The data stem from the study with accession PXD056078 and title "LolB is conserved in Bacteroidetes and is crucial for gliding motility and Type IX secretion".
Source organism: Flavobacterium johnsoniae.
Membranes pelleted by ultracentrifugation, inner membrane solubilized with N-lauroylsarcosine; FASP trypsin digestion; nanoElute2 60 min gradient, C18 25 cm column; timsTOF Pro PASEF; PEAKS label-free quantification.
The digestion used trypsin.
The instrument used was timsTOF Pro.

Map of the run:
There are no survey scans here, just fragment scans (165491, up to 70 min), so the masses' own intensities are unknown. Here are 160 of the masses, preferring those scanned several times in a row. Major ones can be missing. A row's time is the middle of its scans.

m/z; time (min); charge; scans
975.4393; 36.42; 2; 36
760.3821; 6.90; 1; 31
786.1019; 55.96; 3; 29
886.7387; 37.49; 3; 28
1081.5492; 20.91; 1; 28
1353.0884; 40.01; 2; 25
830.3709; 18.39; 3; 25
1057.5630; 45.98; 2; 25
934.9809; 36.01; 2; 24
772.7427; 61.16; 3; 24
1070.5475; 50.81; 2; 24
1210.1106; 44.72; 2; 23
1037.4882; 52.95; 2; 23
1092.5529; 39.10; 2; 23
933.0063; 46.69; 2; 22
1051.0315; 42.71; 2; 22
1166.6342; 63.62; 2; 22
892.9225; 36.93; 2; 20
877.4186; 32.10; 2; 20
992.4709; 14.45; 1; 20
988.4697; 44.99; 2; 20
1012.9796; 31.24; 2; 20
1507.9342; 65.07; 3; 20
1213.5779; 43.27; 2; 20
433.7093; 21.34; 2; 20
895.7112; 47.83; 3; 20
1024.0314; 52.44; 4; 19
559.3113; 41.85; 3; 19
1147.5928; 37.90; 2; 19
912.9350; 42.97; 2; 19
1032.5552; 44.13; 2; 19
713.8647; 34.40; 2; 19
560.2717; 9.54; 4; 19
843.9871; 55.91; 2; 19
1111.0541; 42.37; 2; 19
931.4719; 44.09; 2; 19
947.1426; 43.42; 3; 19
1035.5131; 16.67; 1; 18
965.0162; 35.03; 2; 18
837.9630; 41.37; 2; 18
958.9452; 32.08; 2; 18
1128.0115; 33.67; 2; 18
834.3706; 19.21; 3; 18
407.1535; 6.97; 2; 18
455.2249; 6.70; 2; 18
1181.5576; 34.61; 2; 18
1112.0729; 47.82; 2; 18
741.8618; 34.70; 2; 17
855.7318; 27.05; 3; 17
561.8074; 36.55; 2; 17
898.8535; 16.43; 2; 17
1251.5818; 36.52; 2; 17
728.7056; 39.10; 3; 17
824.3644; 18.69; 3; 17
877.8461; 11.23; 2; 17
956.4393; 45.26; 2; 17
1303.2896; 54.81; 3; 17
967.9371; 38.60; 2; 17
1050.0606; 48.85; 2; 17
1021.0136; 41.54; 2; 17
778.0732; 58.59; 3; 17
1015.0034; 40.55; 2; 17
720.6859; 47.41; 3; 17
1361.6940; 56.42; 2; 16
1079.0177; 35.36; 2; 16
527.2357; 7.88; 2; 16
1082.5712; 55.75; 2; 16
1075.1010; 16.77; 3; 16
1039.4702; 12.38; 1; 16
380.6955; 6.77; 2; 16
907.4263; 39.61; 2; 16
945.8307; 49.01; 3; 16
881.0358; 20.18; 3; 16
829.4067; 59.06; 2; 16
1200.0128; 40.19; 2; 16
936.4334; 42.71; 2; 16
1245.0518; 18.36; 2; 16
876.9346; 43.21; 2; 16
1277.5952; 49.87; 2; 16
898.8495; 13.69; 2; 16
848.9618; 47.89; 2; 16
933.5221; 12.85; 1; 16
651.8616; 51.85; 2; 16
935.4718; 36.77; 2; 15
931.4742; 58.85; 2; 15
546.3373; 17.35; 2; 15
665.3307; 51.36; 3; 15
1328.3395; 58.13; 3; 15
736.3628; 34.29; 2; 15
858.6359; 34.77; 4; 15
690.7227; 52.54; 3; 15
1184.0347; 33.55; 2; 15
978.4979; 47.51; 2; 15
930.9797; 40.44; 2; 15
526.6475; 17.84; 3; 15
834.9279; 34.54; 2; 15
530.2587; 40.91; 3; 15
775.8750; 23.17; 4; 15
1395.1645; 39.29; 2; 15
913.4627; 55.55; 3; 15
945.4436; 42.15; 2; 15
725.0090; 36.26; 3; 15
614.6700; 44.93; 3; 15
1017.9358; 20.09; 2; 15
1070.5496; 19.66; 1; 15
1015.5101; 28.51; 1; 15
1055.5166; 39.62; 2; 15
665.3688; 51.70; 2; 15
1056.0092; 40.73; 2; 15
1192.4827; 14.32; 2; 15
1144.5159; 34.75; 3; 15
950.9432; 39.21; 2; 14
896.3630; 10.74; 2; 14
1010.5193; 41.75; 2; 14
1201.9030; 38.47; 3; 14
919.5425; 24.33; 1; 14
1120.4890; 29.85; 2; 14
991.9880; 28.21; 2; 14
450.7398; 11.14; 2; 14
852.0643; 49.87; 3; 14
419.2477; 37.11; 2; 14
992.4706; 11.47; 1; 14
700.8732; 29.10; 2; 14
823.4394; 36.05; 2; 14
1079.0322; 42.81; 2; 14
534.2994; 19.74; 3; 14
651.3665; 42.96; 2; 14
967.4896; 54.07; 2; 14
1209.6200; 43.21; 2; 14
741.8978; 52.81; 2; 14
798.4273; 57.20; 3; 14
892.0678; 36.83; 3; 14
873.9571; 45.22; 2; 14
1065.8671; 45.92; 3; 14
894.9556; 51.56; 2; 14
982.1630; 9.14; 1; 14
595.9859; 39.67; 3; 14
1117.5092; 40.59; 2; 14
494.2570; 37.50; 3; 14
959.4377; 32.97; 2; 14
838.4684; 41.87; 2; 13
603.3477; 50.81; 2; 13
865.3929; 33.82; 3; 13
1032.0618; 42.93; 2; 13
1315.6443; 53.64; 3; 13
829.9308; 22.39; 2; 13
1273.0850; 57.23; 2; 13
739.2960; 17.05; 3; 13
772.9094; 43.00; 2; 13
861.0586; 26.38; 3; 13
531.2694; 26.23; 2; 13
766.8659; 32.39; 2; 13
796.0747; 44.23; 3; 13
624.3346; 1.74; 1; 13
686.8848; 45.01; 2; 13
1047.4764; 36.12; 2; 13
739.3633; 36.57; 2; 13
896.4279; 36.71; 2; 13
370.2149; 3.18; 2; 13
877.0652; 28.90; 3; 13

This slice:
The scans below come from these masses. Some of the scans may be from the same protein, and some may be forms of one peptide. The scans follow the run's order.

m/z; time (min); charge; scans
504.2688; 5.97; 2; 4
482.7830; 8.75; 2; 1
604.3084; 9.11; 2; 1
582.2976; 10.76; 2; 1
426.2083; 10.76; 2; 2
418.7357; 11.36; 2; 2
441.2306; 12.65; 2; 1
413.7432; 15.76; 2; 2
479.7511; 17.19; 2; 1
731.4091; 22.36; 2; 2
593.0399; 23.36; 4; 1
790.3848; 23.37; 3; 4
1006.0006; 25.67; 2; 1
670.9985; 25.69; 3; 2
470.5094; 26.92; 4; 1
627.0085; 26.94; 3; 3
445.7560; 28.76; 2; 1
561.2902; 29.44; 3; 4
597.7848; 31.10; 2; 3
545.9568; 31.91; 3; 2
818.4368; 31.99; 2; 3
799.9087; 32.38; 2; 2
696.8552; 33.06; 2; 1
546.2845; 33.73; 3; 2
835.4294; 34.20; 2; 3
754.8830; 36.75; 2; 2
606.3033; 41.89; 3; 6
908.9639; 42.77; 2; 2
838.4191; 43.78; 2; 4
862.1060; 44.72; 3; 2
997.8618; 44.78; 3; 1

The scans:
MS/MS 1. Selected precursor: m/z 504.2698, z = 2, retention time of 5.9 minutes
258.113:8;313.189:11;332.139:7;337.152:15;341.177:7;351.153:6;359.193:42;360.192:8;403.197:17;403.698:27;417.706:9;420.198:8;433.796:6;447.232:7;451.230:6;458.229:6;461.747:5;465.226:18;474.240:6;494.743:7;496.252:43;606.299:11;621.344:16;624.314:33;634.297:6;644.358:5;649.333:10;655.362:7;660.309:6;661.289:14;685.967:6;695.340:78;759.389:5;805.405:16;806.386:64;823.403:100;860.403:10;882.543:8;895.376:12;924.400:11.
Ranking:
#1 ALQAQHPDK, confident
Explained peaks: 313.189 (b3); 341.177 (y3-18); 359.193 (y3); 403.197 (y7-18^2); 403.698 (y7-17^2); 496.252 (y4); 606.299 (y5-18); 621.344 (a6); 624.314 (y5); 649.333 (b6); 695.340 (y6); 805.405 (y7-18); 806.386 (y7-17); 823.403 (y7)

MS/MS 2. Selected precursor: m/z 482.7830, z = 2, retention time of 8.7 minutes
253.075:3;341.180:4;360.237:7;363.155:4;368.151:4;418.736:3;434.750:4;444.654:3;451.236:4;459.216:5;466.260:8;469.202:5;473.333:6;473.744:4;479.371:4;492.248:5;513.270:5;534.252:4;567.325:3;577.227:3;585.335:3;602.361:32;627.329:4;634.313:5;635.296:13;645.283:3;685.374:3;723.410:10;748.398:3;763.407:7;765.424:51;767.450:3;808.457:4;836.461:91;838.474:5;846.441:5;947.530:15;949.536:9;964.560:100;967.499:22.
Ranking:
#1 KAYELGKR, confident
Explained peaks: 360.237 (y3); 418.736 (y7^2); 492.248 (b4); 585.335 (y5-17); 602.361 (y5); 748.398 (y6-17); 765.424 (y6); 836.461 (y7); 964.560 (parent)

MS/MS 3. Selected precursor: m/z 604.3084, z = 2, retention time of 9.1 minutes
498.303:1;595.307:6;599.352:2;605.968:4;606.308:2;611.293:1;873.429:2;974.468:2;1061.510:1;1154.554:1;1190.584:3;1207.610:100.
Ranking:
#1 RVLETC(+57.02)NTSK, fairly confident
Explained peaks: 498.303 (b4); 595.307 (parent-18^2); 599.352 (b5); 873.429 (b7); 974.468 (b8); 1061.510 (b9); 1207.610 (parent)

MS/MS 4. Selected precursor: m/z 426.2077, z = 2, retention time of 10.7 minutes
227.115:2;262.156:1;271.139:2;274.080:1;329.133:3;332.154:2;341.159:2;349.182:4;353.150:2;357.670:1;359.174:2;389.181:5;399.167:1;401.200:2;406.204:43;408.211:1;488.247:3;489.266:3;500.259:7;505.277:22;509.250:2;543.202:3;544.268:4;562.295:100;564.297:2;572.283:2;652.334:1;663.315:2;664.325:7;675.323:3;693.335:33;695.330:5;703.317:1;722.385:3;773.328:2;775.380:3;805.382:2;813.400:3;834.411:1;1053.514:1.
Ranking:
#1 GTMGVGSSR, confident
Explained peaks: 262.156 (y2); 329.133 (b4-18); 332.154 (y3-17); 349.182 (y3); 389.181 (y4-17); 406.204 (y4); 488.247 (y5-17); 505.277 (y5); 562.295 (y6); 675.323 (y7-18); 693.335 (y7)

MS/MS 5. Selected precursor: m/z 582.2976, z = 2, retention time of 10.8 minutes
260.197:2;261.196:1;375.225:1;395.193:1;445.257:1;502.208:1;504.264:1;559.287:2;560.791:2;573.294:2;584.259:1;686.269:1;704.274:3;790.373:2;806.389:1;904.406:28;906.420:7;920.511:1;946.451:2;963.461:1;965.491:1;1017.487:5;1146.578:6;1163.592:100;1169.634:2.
Ranking:
#1 TVSRDTEDLK, confident
Explained peaks: 260.197 (y2); 375.225 (y3); 395.193 (b7^2); 504.264 (y4); 559.287 (b5); 573.294 (parent-18^2); 904.406 (b8); 946.451 (y8-17); 963.461 (y8); 1017.487 (b9); 1163.592 (parent)

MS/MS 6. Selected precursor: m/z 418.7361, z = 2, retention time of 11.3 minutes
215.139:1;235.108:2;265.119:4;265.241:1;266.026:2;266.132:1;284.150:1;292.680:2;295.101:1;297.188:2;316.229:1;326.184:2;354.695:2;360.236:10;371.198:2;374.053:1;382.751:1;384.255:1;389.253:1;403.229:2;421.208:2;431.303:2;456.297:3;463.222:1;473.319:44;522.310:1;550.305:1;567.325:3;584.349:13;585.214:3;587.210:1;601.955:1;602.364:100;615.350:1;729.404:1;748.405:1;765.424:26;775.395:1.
Compared with scan 2, this peptide measures about 128.09 Da lighter. Recurring here: scan 2's y3, y5 and y6.
Ranking:
#1 AYELGKR, confident
Explained peaks: 235.108 (b2); 292.680 (y5-18^2); 360.236 (y3); 456.297 (y4-17); 463.222 (int YELG); 473.319 (y4); 584.349 (y5-18); 602.364 (y5); 748.405 (y6-17); 765.424 (y6)

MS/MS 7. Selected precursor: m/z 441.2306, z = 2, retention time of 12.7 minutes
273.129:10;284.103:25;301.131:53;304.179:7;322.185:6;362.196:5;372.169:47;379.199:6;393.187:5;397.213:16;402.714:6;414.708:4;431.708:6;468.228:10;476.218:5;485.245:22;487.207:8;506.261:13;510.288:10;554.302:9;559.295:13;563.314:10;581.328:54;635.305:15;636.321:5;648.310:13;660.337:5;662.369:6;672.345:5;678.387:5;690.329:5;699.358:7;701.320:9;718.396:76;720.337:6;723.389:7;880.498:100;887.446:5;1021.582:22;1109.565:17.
Ranking:
#1 YHALYSK, confident
Explained peaks: 301.131 (b2); 322.185 (int HAL); 372.169 (b3); 379.199 (y3-18); 397.213 (y3); 485.245 (b4); 510.288 (y4); 563.314 (y5-18); 581.328 (y5); 648.310 (b5); 718.396 (y6)

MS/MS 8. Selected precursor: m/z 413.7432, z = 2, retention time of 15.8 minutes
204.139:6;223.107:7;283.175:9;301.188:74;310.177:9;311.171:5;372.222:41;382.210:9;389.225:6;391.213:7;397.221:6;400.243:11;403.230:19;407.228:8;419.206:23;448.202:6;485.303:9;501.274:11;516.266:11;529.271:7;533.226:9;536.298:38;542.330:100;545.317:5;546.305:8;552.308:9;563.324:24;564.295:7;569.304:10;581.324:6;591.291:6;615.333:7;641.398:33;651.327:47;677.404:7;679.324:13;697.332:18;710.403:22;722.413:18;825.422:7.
Ranking:
#1 NAVGIAPGK, confident
Explained peaks: 283.175 (y3-18); 301.188 (y3); 372.222 (y4); 485.303 (y5); 542.330 (y6); 641.398 (y7)

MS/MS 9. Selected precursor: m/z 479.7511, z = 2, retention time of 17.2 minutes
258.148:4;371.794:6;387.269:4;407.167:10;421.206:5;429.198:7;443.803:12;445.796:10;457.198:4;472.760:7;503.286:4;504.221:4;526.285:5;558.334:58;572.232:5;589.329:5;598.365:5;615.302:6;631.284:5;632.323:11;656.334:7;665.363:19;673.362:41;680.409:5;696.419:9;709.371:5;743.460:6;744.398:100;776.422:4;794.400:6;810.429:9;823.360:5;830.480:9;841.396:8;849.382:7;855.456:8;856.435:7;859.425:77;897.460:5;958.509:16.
Ranking:
#1 VDADGNVIR, confident
Explained peaks: 387.269 (y3); 421.206 (y8-18^2); 558.334 (y5); 572.232 (b6); 656.334 (y6-17); 673.362 (y6); 744.398 (y7); 859.425 (y8)

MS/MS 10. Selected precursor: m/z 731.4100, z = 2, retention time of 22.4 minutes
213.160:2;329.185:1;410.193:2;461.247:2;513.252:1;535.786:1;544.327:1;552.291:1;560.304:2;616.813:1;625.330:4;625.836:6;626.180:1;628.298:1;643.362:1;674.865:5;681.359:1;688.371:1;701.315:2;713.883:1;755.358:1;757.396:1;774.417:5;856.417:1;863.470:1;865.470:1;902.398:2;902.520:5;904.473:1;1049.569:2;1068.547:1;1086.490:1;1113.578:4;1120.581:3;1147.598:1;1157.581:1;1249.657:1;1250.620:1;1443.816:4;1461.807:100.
Ranking:
#1 LVEAFKNNNTIAK, fairly confident
Explained peaks: 213.160 (b2); 552.291 (y10-17^2); 560.304 (b5); 616.813 (y11-17^2); 625.330 (y11^2); 674.865 (y12^2); 757.396 (y7-17); 774.417 (y7); 902.520 (y8); 1049.569 (y9); 1113.578 (b10-18); 1249.657 (y11); 1461.807 (parent)

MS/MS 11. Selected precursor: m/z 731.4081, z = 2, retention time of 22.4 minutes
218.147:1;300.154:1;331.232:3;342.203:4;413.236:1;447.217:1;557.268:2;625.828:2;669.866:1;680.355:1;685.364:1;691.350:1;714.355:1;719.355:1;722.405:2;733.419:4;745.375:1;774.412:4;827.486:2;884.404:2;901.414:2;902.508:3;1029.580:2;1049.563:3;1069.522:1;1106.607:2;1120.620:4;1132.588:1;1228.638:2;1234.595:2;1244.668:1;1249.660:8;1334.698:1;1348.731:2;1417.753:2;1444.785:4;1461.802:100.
Same precursor as scan 10 and at about the same time. Shared peaks include scan 10's y7, y8, y9 and y11.
Ranking:
#1 LVEAFKNNNTIAK, confident
Explained peaks: 218.147 (y2); 300.154 (int VEA); 331.232 (y3); 342.203 (b3); 413.236 (b4); 722.405 (parent-18^2); 774.412 (y7); 902.508 (y8); 1049.563 (y9); 1120.620 (y10); 1244.668 (b11); 1249.660 (y11); 1348.731 (y12); 1461.802 (parent)

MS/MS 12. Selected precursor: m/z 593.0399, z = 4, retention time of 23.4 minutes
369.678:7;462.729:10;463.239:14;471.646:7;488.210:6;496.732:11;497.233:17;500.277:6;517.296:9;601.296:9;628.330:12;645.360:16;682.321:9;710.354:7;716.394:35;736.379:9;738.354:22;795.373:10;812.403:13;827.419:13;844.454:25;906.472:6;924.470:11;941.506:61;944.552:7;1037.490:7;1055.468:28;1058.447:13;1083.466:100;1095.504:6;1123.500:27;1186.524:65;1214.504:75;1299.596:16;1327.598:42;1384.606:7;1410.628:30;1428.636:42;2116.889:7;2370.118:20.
Ranking:
#1 SDRELHGQC(+57.02)MITPQAQQEIK, confident
Explained peaks: 369.678 (b6^2); 488.210 (b4); 500.277 (y4-17); 517.296 (y4); 601.296 (b5); 628.330 (y5-17); 645.360 (y5); 710.354 (a6); 716.394 (y6); 738.354 (b6); 795.373 (b7); 827.419 (y7-17); 844.454 (y7); 924.470 (y8-17); 941.506 (y8); 1055.468 (b18^2); 1083.466 (b9); 1214.504 (b10); 1299.596 (a11); 1327.598 (b11); 1410.628 (b12-18); 1428.636 (b12)

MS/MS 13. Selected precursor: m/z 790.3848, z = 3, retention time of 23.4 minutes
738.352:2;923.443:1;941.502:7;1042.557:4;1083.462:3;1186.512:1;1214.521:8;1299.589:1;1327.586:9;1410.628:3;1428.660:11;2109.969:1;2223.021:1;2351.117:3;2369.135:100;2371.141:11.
The same neutral mass as scan 12, at another charge and at about the same time. Shared peaks include scan 12's b6, b9, b10, b11, b12 and y8.
Ranking:
#1 SDRELHGQC(+57.02)MITPQAQQEIK, fairly confident
Explained peaks: 738.352 (b6); 923.443 (b8); 941.502 (y8); 1042.557 (y9); 1083.462 (b9); 1186.512 (a10); 1214.521 (b10); 1299.589 (a11); 1327.586 (b11); 1410.628 (b12-18); 1428.660 (b12); 2109.969 (b18); 2223.021 (b19); 2369.135 (parent)

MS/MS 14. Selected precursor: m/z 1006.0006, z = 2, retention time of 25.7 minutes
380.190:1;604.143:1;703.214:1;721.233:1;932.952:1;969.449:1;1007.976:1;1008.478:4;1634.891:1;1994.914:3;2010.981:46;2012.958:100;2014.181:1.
Ranking:
#1 ELHGQC(+57.02)MITPQAQQEIK, tentative
Explained peaks: 380.190 (b3); 932.952 (b16^2); 2010.981 (parent)

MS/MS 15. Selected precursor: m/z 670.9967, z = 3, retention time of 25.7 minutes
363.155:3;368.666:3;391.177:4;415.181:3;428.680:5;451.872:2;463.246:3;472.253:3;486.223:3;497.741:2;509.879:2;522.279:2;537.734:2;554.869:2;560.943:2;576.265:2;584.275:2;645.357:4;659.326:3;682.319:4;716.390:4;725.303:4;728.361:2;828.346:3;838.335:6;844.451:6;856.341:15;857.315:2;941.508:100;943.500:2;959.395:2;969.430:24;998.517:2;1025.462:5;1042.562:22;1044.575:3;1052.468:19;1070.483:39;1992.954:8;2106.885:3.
Compared with scan 12, this peptide measures about 358.16 Da lighter. The peaks in common include that scan's y5, y6, y7 and y8. Shifted by that mass: scan 12's b9 to 725.303 (b6 here), b10 to 856.341 (b7 here), b11 to 969.430 (b8 here), b12 to 1070.483 (b9 here).
Ranking:
#1 ELHGQC(+57.02)MITPQAQQEIK, fairly confident
Explained peaks: 363.155 (b6^2); 428.680 (b7^2); 584.275 (b10^2); 645.357 (y5); 682.319 (int PQAQQE); 716.390 (y6); 725.303 (b6); 828.346 (a7); 838.335 (b7-18); 844.451 (y7); 856.341 (b7); 941.508 (y8); 969.430 (b8); 1042.562 (y9); 1052.468 (b9-18); 1070.483 (b9)

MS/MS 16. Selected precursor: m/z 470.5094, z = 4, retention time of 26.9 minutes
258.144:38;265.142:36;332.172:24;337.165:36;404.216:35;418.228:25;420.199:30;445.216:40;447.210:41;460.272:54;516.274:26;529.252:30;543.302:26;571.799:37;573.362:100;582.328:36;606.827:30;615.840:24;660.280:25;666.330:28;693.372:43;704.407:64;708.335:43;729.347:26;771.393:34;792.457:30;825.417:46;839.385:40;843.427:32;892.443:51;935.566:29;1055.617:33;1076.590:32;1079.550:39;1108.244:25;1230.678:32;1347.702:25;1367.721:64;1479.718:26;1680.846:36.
Ranking:
#1 ALQAQHPDKSVMLIAEK, fairly confident
Explained peaks: 258.144 (y2-18); 460.272 (y4); 573.362 (y5); 606.827 (y11-18^2); 615.840 (y11^2); 704.407 (y6); 843.427 (b8-18); 1230.678 (y11); 1367.721 (y12)

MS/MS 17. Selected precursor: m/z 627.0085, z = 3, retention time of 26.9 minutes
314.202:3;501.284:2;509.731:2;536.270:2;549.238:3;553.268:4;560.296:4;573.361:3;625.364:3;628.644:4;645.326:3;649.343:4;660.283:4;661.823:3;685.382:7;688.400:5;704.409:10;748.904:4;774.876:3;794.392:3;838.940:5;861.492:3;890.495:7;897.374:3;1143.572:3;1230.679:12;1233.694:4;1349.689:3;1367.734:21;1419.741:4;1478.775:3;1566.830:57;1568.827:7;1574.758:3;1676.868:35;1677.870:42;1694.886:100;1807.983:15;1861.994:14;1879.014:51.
Same neutral mass as scan 16, in a different charge state and at about the same time. Shared peaks include that scan's y5, y6, y11 and y12.
Ranking:
#1 ALQAQHPDKSVMLIAEK, confident
Explained peaks: 501.284 (y9-17^2); 573.361 (y5); 645.326 (b12-17^2); 649.343 (b6); 704.409 (y6); 838.940 (y15-18^2); 890.495 (y8); 1230.679 (y11); 1367.734 (y12); 1419.741 (b13); 1478.775 (y13-17); 1566.830 (y14); 1676.868 (y15-18); 1677.870 (y15-17); 1694.886 (y15); 1807.983 (y16); 1879.014 (parent)

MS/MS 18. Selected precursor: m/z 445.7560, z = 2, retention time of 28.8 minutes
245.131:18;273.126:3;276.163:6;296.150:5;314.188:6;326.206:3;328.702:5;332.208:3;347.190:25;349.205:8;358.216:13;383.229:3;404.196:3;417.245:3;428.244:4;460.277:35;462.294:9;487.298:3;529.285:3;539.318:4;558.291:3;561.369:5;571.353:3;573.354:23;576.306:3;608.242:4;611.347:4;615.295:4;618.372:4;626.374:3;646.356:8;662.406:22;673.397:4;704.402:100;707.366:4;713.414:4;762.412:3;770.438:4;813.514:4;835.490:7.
Relative to scan 16, the neutral mass is about 988.51 Da lighter. Recurring here: that scan's y4, y5 and y6.
Ranking:
#1 SVMLIAEK, leaning
Explained peaks: 245.131 (int ML); 347.190 (y3); 358.216 (int MLI); 460.277 (y4); 573.354 (y5); 704.402 (y6)

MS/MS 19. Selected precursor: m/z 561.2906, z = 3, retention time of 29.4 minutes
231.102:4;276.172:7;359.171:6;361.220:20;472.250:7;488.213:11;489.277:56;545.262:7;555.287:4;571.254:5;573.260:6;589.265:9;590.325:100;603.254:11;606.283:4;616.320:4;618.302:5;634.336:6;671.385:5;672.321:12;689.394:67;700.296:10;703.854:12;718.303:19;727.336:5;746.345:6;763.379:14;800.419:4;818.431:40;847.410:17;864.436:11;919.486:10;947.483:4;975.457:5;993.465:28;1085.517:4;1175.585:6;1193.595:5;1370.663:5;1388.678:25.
Ranking:
#1 FKPFNETEVTQSVR, confident
Explained peaks: 276.172 (b2); 359.171 (int PFN); 361.220 (y3); 472.250 (y4-17); 488.213 (int PFNE); 489.277 (y4); 555.287 (parent-18^3); 589.265 (int PFNET); 590.325 (y5); 616.320 (b5-18); 634.336 (b5); 671.385 (y6-18); 689.394 (y6); 703.854 (y12^2); 718.303 (int PFNETE); 746.345 (b6-17); 763.379 (b6); 800.419 (y7-18); 818.431 (y7); 847.410 (b7-17); 864.436 (b7); 919.486 (y8); 975.457 (b8-18); 993.465 (b8); 1175.585 (b10-18); 1193.595 (b10); 1388.678 (y12-18)

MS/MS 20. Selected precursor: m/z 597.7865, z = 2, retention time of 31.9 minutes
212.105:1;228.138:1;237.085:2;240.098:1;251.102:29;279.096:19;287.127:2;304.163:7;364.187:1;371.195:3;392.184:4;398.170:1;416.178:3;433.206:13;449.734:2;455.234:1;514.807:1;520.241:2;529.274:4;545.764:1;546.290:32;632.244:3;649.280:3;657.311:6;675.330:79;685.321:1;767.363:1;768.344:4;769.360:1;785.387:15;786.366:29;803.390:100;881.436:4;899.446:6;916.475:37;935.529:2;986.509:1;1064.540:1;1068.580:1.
Ranking:
#1 DYIQEIEER, confident
Explained peaks: 251.102 (a2); 279.096 (b2); 304.163 (y2); 364.187 (a3); 371.195 (int IQE); 392.184 (b3); 416.178 (y3-17); 433.206 (y3); 449.734 (y7-18^2); 520.241 (b4); 546.290 (y4); 649.280 (b5); 657.311 (y5-18); 675.330 (y5); 785.387 (y6-18); 786.366 (y6-17); 803.390 (y6); 899.446 (y7-17); 916.475 (y7)

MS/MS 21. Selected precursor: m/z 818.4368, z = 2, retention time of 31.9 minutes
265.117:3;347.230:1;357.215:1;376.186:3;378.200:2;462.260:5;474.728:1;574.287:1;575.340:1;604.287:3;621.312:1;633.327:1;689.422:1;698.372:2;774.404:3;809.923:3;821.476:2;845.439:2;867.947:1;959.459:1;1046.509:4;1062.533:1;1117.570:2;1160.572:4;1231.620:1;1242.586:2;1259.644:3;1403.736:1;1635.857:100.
Ranking:
#1 KLYNGDQELIDISK, fairly confident
Explained peaks: 347.230 (y3); 462.260 (y4); 474.728 (b8^2); 575.340 (y5); 809.923 (parent-17^2); 1117.570 (y10); 1231.620 (y11); 1635.857 (parent)
Likely interfering peptide: TYIVNSNAGIDIDNK [z=2] - 265.117 (b2); 376.186 (y3); 774.404 (y7); 845.439 (y8); 1046.509 (y10)

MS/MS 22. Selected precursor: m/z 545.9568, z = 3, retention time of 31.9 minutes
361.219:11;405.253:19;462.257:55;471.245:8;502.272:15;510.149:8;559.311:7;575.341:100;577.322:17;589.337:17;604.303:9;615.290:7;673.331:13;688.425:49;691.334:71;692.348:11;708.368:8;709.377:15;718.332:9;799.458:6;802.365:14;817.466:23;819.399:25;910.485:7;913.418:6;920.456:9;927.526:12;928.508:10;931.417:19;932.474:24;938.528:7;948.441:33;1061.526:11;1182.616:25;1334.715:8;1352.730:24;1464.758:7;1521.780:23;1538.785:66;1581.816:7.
Ranking:
#1 KLYNGDQELIDISK, fairly confident
Explained peaks: 405.253 (b3); 462.257 (y4); 471.245 (int ELID); 502.272 (b4-17); 575.341 (y5); 673.331 (b6-18); 688.425 (y6); 691.334 (b6); 799.458 (y7-18); 802.365 (b7-17); 817.466 (y7); 819.399 (b7); 928.508 (y8-17); 931.417 (b8-17); 948.441 (b8); 1061.526 (b9)
Likely interfering peptide: VGEGIHLTLNENSVR [z=3] - 361.219 (y3); 604.303 (y5); 932.474 (y8); 1182.616 (y10); 1352.730 (y12); 1538.785 (y14)

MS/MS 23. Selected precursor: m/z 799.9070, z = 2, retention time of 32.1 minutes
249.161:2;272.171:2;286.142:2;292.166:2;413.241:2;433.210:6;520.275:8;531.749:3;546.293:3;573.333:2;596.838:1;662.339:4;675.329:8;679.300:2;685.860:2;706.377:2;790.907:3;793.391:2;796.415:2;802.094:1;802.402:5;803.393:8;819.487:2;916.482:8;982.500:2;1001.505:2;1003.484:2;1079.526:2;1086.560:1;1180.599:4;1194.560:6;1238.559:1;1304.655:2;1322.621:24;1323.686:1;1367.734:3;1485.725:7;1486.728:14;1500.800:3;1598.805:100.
Compared with scan 20, this peptide measures about 404.24 Da heavier. Recurring here: that scan's y3, y4, y5, y6 and y7. Shifted by that mass: scan 20's b3 to 796.415 (b6 here).
Ranking:
#1 IYKDYIQEIEER, confident
Explained peaks: 249.161 (a2); 433.210 (y3); 520.275 (b4); 531.749 (y8-17^2); 546.293 (y4); 675.329 (y5); 790.907 (parent-18^2); 796.415 (b6); 803.393 (y6); 916.482 (y7); 1079.526 (y8); 1194.560 (y9); 1304.655 (y10-18); 1485.725 (y11); 1598.805 (parent)

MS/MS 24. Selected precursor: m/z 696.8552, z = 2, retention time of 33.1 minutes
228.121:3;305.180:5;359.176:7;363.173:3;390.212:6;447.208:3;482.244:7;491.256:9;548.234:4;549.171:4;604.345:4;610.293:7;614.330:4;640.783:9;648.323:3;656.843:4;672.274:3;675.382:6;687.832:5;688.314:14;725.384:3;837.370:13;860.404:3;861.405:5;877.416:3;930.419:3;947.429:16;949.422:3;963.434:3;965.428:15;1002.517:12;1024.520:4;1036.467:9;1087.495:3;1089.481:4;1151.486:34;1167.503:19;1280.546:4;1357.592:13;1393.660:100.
Ranking:
#1 M(+15.99)SGVNNVALWTGK, fairly confident
Explained peaks: 305.180 (y3); 491.256 (y4); 604.345 (y5); 614.330 (y12-18^2); 675.382 (y6); 687.832 (parent-18^2); 1002.517 (y9); 1024.520 (b10-64)

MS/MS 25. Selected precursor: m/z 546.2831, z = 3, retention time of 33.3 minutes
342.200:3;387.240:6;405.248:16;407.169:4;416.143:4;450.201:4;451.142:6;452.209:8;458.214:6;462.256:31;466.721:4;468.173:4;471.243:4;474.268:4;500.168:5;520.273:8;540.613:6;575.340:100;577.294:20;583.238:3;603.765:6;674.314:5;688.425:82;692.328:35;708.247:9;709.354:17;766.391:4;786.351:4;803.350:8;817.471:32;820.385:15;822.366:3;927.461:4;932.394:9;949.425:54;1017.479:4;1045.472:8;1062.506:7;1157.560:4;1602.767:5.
Compared with scan 22, the neutral mass is about 0.98 Da heavier. The peaks in common include scan 22's b3, y4, y5, y6 and y7. Shifted by that mass: scan 22's b6 to 692.328, b7 to 820.385, b8 to 949.425, b9 to 1062.506.
Ranking:
#1 KLYN(+0.98)GDQELIDISK, confident
Explained peaks: 342.200 (int LID); 387.240 (b3-18); 405.248 (b3); 416.143 (int N(+0.98)GDQ); 462.256 (y4); 471.243 (int ELID); 520.273 (b4); 540.613 (parent-17^3); 575.340 (y5); 577.294 (b5); 674.314 (b6-18); 688.425 (y6); 692.328 (b6); 803.350 (b7-17); 817.471 (y7); 820.385 (b7); 932.394 (b8-17); 949.425 (b8); 1045.472 (b9-17); 1062.506 (b9)

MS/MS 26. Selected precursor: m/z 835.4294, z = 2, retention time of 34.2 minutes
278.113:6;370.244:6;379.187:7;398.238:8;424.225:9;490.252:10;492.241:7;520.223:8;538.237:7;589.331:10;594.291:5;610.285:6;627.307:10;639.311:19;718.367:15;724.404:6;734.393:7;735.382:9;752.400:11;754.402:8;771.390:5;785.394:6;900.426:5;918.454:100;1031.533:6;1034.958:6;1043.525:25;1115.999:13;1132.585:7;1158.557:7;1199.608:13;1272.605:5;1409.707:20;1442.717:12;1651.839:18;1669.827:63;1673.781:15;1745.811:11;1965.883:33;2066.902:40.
Ranking:
#1 FIYNTLPGTTSAAGEK, fairly confident
Explained peaks: 424.225 (b3); 639.311 (b5); 724.404 (a6); 734.393 (b6-18); 735.382 (b6-17); 752.400 (b6); 900.426 (y10-18); 918.454 (y10); 1031.533 (y11); 1132.585 (y12); 1409.707 (y14)

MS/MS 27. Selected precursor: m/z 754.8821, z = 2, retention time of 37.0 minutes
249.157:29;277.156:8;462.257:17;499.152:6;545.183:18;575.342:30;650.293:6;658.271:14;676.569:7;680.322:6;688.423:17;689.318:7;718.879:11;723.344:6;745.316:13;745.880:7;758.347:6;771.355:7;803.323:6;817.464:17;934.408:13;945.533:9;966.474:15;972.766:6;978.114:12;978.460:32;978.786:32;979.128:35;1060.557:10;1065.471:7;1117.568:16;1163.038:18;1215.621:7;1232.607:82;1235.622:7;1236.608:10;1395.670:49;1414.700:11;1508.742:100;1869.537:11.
Against scan 25, the neutral mass is about 128.08 Da lighter. Shared peaks include that scan's y4, y5, y6 and y7. Shifted by that mass: that scan's b9 to 934.408 (b8 here).
Ranking:
#1 LYN(+0.98)GDQELIDISK, confident
Explained peaks: 249.157 (a2); 277.156 (b2); 462.257 (y4); 575.342 (y5); 688.423 (y6); 745.880 (parent-18^2); 803.323 (b7-18); 817.464 (y7); 934.408 (b8); 945.533 (y8); 1060.557 (y9); 1117.568 (y10); 1232.607 (y11); 1395.670 (y12)

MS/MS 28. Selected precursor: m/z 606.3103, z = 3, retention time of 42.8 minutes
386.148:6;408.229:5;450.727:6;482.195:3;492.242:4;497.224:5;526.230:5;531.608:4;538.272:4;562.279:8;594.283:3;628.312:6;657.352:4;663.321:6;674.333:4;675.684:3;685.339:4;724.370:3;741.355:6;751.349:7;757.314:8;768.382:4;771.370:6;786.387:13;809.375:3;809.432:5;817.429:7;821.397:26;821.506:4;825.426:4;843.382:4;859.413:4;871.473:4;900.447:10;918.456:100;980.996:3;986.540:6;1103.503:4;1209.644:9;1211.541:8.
Ranking:
#1 FFIYNTLPGTTSAAGEK, fairly confident
Explained peaks: 408.229 (b3); 450.727 (y10-18^2); 562.279 (y6); 663.321 (y7); 685.339 (b5); 768.382 (b6-18); 786.387 (b6); 821.397 (y9); 900.447 (y10-18); 918.456 (y10)

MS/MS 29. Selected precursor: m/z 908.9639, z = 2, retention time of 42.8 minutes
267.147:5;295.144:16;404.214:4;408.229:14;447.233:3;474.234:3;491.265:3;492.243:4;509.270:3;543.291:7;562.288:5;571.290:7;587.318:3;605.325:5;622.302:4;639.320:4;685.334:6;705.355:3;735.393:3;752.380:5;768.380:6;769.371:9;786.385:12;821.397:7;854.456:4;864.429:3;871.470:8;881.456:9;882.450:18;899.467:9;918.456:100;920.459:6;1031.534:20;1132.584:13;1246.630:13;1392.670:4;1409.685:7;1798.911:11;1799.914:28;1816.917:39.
Same neutral mass as scan 28, in a different charge state and at about the same time. Shared peaks include that scan's b3, b5, b6, y6, y9 and y10.
Ranking:
#1 FFIYNTLPGTTSAAGEK, confident
Explained peaks: 267.147 (a2); 295.144 (b2); 404.214 (y4); 408.229 (b3); 492.243 (int IYNT); 562.288 (y6); 571.290 (b4); 685.334 (b5); 705.355 (y14^2); 768.380 (b6-18); 786.385 (b6); 821.397 (y9); 871.470 (a7); 881.456 (b7-18); 882.450 (b7-17); 899.467 (b7); 918.456 (y10); 1031.534 (y11); 1132.584 (y12); 1246.630 (y13); 1392.670 (y14-17); 1409.685 (y14); 1816.917 (parent)

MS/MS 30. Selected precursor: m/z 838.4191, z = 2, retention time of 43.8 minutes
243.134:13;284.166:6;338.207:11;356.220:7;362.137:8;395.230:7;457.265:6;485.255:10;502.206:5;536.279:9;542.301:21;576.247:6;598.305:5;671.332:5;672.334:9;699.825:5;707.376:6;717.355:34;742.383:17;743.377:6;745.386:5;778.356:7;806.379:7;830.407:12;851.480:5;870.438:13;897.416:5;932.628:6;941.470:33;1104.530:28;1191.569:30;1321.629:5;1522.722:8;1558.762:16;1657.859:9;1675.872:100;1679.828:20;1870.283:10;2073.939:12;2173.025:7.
Ranking:
#1 EILESYAQAEFFTK, confident
Explained peaks: 243.134 (b2); 338.207 (b3-18); 356.220 (b3); 395.230 (y3); 457.265 (a4); 485.255 (b4); 542.301 (y4); 671.332 (y5); 717.355 (y12^2); 742.383 (y6); 806.379 (b7); 870.438 (y7); 941.470 (y8); 1104.530 (y9); 1191.569 (y10)

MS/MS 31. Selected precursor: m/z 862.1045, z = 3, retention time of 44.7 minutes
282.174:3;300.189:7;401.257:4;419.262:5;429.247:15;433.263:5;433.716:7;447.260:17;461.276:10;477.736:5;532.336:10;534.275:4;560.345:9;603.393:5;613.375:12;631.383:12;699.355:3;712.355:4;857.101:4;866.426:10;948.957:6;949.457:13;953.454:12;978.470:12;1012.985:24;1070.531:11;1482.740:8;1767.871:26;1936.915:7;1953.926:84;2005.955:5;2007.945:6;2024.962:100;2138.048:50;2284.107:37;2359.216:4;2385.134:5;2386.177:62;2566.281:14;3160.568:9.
Ranking:
#1 VVTFIAGEGDISTDLLSPGNQAHSR, fairly confident
Explained peaks: 300.189 (b3); 429.247 (b4-18); 433.716 (y8^2); 447.260 (b4); 461.276 (int VTFI); 560.345 (b5); 613.375 (b6-18); 631.383 (b6); 712.355 (y6); 866.426 (y8); 948.957 (y18^2); 953.454 (y9); 1012.985 (y20^2); 1482.740 (y14); 1767.871 (y17); 1936.915 (y19-17); 1953.926 (y19); 2007.945 (y20-17); 2024.962 (y20); 2138.048 (y21); 2386.177 (y23)

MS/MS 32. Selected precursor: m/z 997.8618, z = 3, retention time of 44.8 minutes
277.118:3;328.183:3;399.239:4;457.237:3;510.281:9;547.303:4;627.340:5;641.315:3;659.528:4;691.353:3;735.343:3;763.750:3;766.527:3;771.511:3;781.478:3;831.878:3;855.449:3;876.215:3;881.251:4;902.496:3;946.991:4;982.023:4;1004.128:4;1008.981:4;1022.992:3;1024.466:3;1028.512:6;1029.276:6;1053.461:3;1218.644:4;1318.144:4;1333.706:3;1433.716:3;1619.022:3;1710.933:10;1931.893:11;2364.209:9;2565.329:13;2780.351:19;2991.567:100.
Ranking:
#1 VLDVEAPLVYAPSKEVSYEGQGLTAVEK, fairly confident
Explained peaks: 328.183 (b3); 547.303 (y5); 627.340 (b6); 641.315 (y12^2); 902.496 (y9); 946.991 (y18^2); 1028.512 (y19^2); 1218.644 (y23^2); 1710.933 (b16); 2565.329 (y24); 2991.567 (parent)

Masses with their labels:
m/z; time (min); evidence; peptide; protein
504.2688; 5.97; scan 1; ALQAQHPDK; Aconitase (A0A1M5U7Q9)
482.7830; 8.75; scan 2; KAYELGKR; Hypothetical lipoprotein (A5FG54)
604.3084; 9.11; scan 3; RVLETC(+57.02)NTSK; Hypothetical lipoprotein (A5FG54)
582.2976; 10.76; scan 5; TVSRDTEDLK; Hypothetical lipoprotein (A5FG54)
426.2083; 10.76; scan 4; GTMGVGSSR; Aconitase (A0A1M5U7Q9)
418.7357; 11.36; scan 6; AYELGKR; Hypothetical lipoprotein (A5FG54)
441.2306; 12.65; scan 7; YHALYSK; Hypothetical lipoprotein (A5FG54)
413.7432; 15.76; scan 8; NAVGIAPGK; Aconitase (A0A1M5U7Q9)
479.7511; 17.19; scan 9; VDADGNVIR; Aconitase (A0A1M5U7Q9)
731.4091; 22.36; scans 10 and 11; LVEAFKNNNTIAK; Aconitase (A0A1M5U7Q9)
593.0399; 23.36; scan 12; SDRELHGQC(+57.02)MITPQAQQEIK; Aconitase (A0A1M5U7Q9)
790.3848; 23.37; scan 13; SDRELHGQC(+57.02)MITPQAQQEIK; Aconitase (A0A1M5U7Q9)
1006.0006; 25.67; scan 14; ELHGQC(+57.02)MITPQAQQEIK (uncertain); Aconitase (A0A1M5U7Q9), if the peptide is right
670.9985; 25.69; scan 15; ELHGQC(+57.02)MITPQAQQEIK; Aconitase (A0A1M5U7Q9)
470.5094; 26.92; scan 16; ALQAQHPDKSVMLIAEK; Aconitase (A0A1M5U7Q9)
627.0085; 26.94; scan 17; ALQAQHPDKSVMLIAEK; Aconitase (A0A1M5U7Q9)
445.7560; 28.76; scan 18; SVMLIAEK (uncertain); Aconitase (A0A1M5U7Q9), if the peptide is right
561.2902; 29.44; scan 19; FKPFNETEVTQSVR; Hypothetical lipoprotein (A5FG54)
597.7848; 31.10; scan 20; DYIQEIEER; Aconitase (A0A1M5U7Q9)
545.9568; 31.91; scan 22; KLYNGDQELIDISK; Aconitase (A0A1M5U7Q9)
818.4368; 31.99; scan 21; KLYNGDQELIDISK; Aconitase (A0A1M5U7Q9)
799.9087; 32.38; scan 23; IYKDYIQEIEER; Aconitase (A0A1M5U7Q9)
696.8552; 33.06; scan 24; M(+15.99)SGVNNVALWTGK; Aconitase (A0A1M5U7Q9)
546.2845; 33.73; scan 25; KLYN(+0.98)GDQELIDISK; Aconitase (A0A1M5U7Q9)
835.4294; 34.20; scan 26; FIYNTLPGTTSAAGEK; Aconitase (A0A1M5U7Q9)
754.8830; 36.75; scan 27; LYN(+0.98)GDQELIDISK; Aconitase (A0A1M5U7Q9)
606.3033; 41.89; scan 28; FFIYNTLPGTTSAAGEK; Aconitase (A0A1M5U7Q9)
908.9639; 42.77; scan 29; FFIYNTLPGTTSAAGEK; Aconitase (A0A1M5U7Q9)
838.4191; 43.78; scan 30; EILESYAQAEFFTK; Aconitase (A0A1M5U7Q9)
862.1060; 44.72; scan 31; VVTFIAGEGDISTDLLSPGNQAHSR; Aconitase (A0A1M5U7Q9)
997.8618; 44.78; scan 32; VLDVEAPLVYAPSKEVSYEGQGLTAVEK; Aconitase (A0A1M5U7Q9)

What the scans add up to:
- Scans 1, 4, 8, 9, 10, 11, 12, 13, 15, 16, 17, 20, 21, 22, 23, 24, 25, 26, 27, 28, 29, 30, 31 and 32: 18 peptides of Aconitase (SAMN05444388_11335, A0A1M5U7Q9). These scans cover residues 3-14, 51-67, 138-164, 174-257, 303-311, 339-352, 383-410 and 415-423 of its 923 residues. Scans 14 and 18 may belong here too.
- Scans 2, 3, 5, 6, 7 and 19: 6 peptides of Hypothetical lipoprotein (Fjoh_2799, A5FG54). These scans cover residues 23-32, 48-78 and 119-125 of its 161 residues.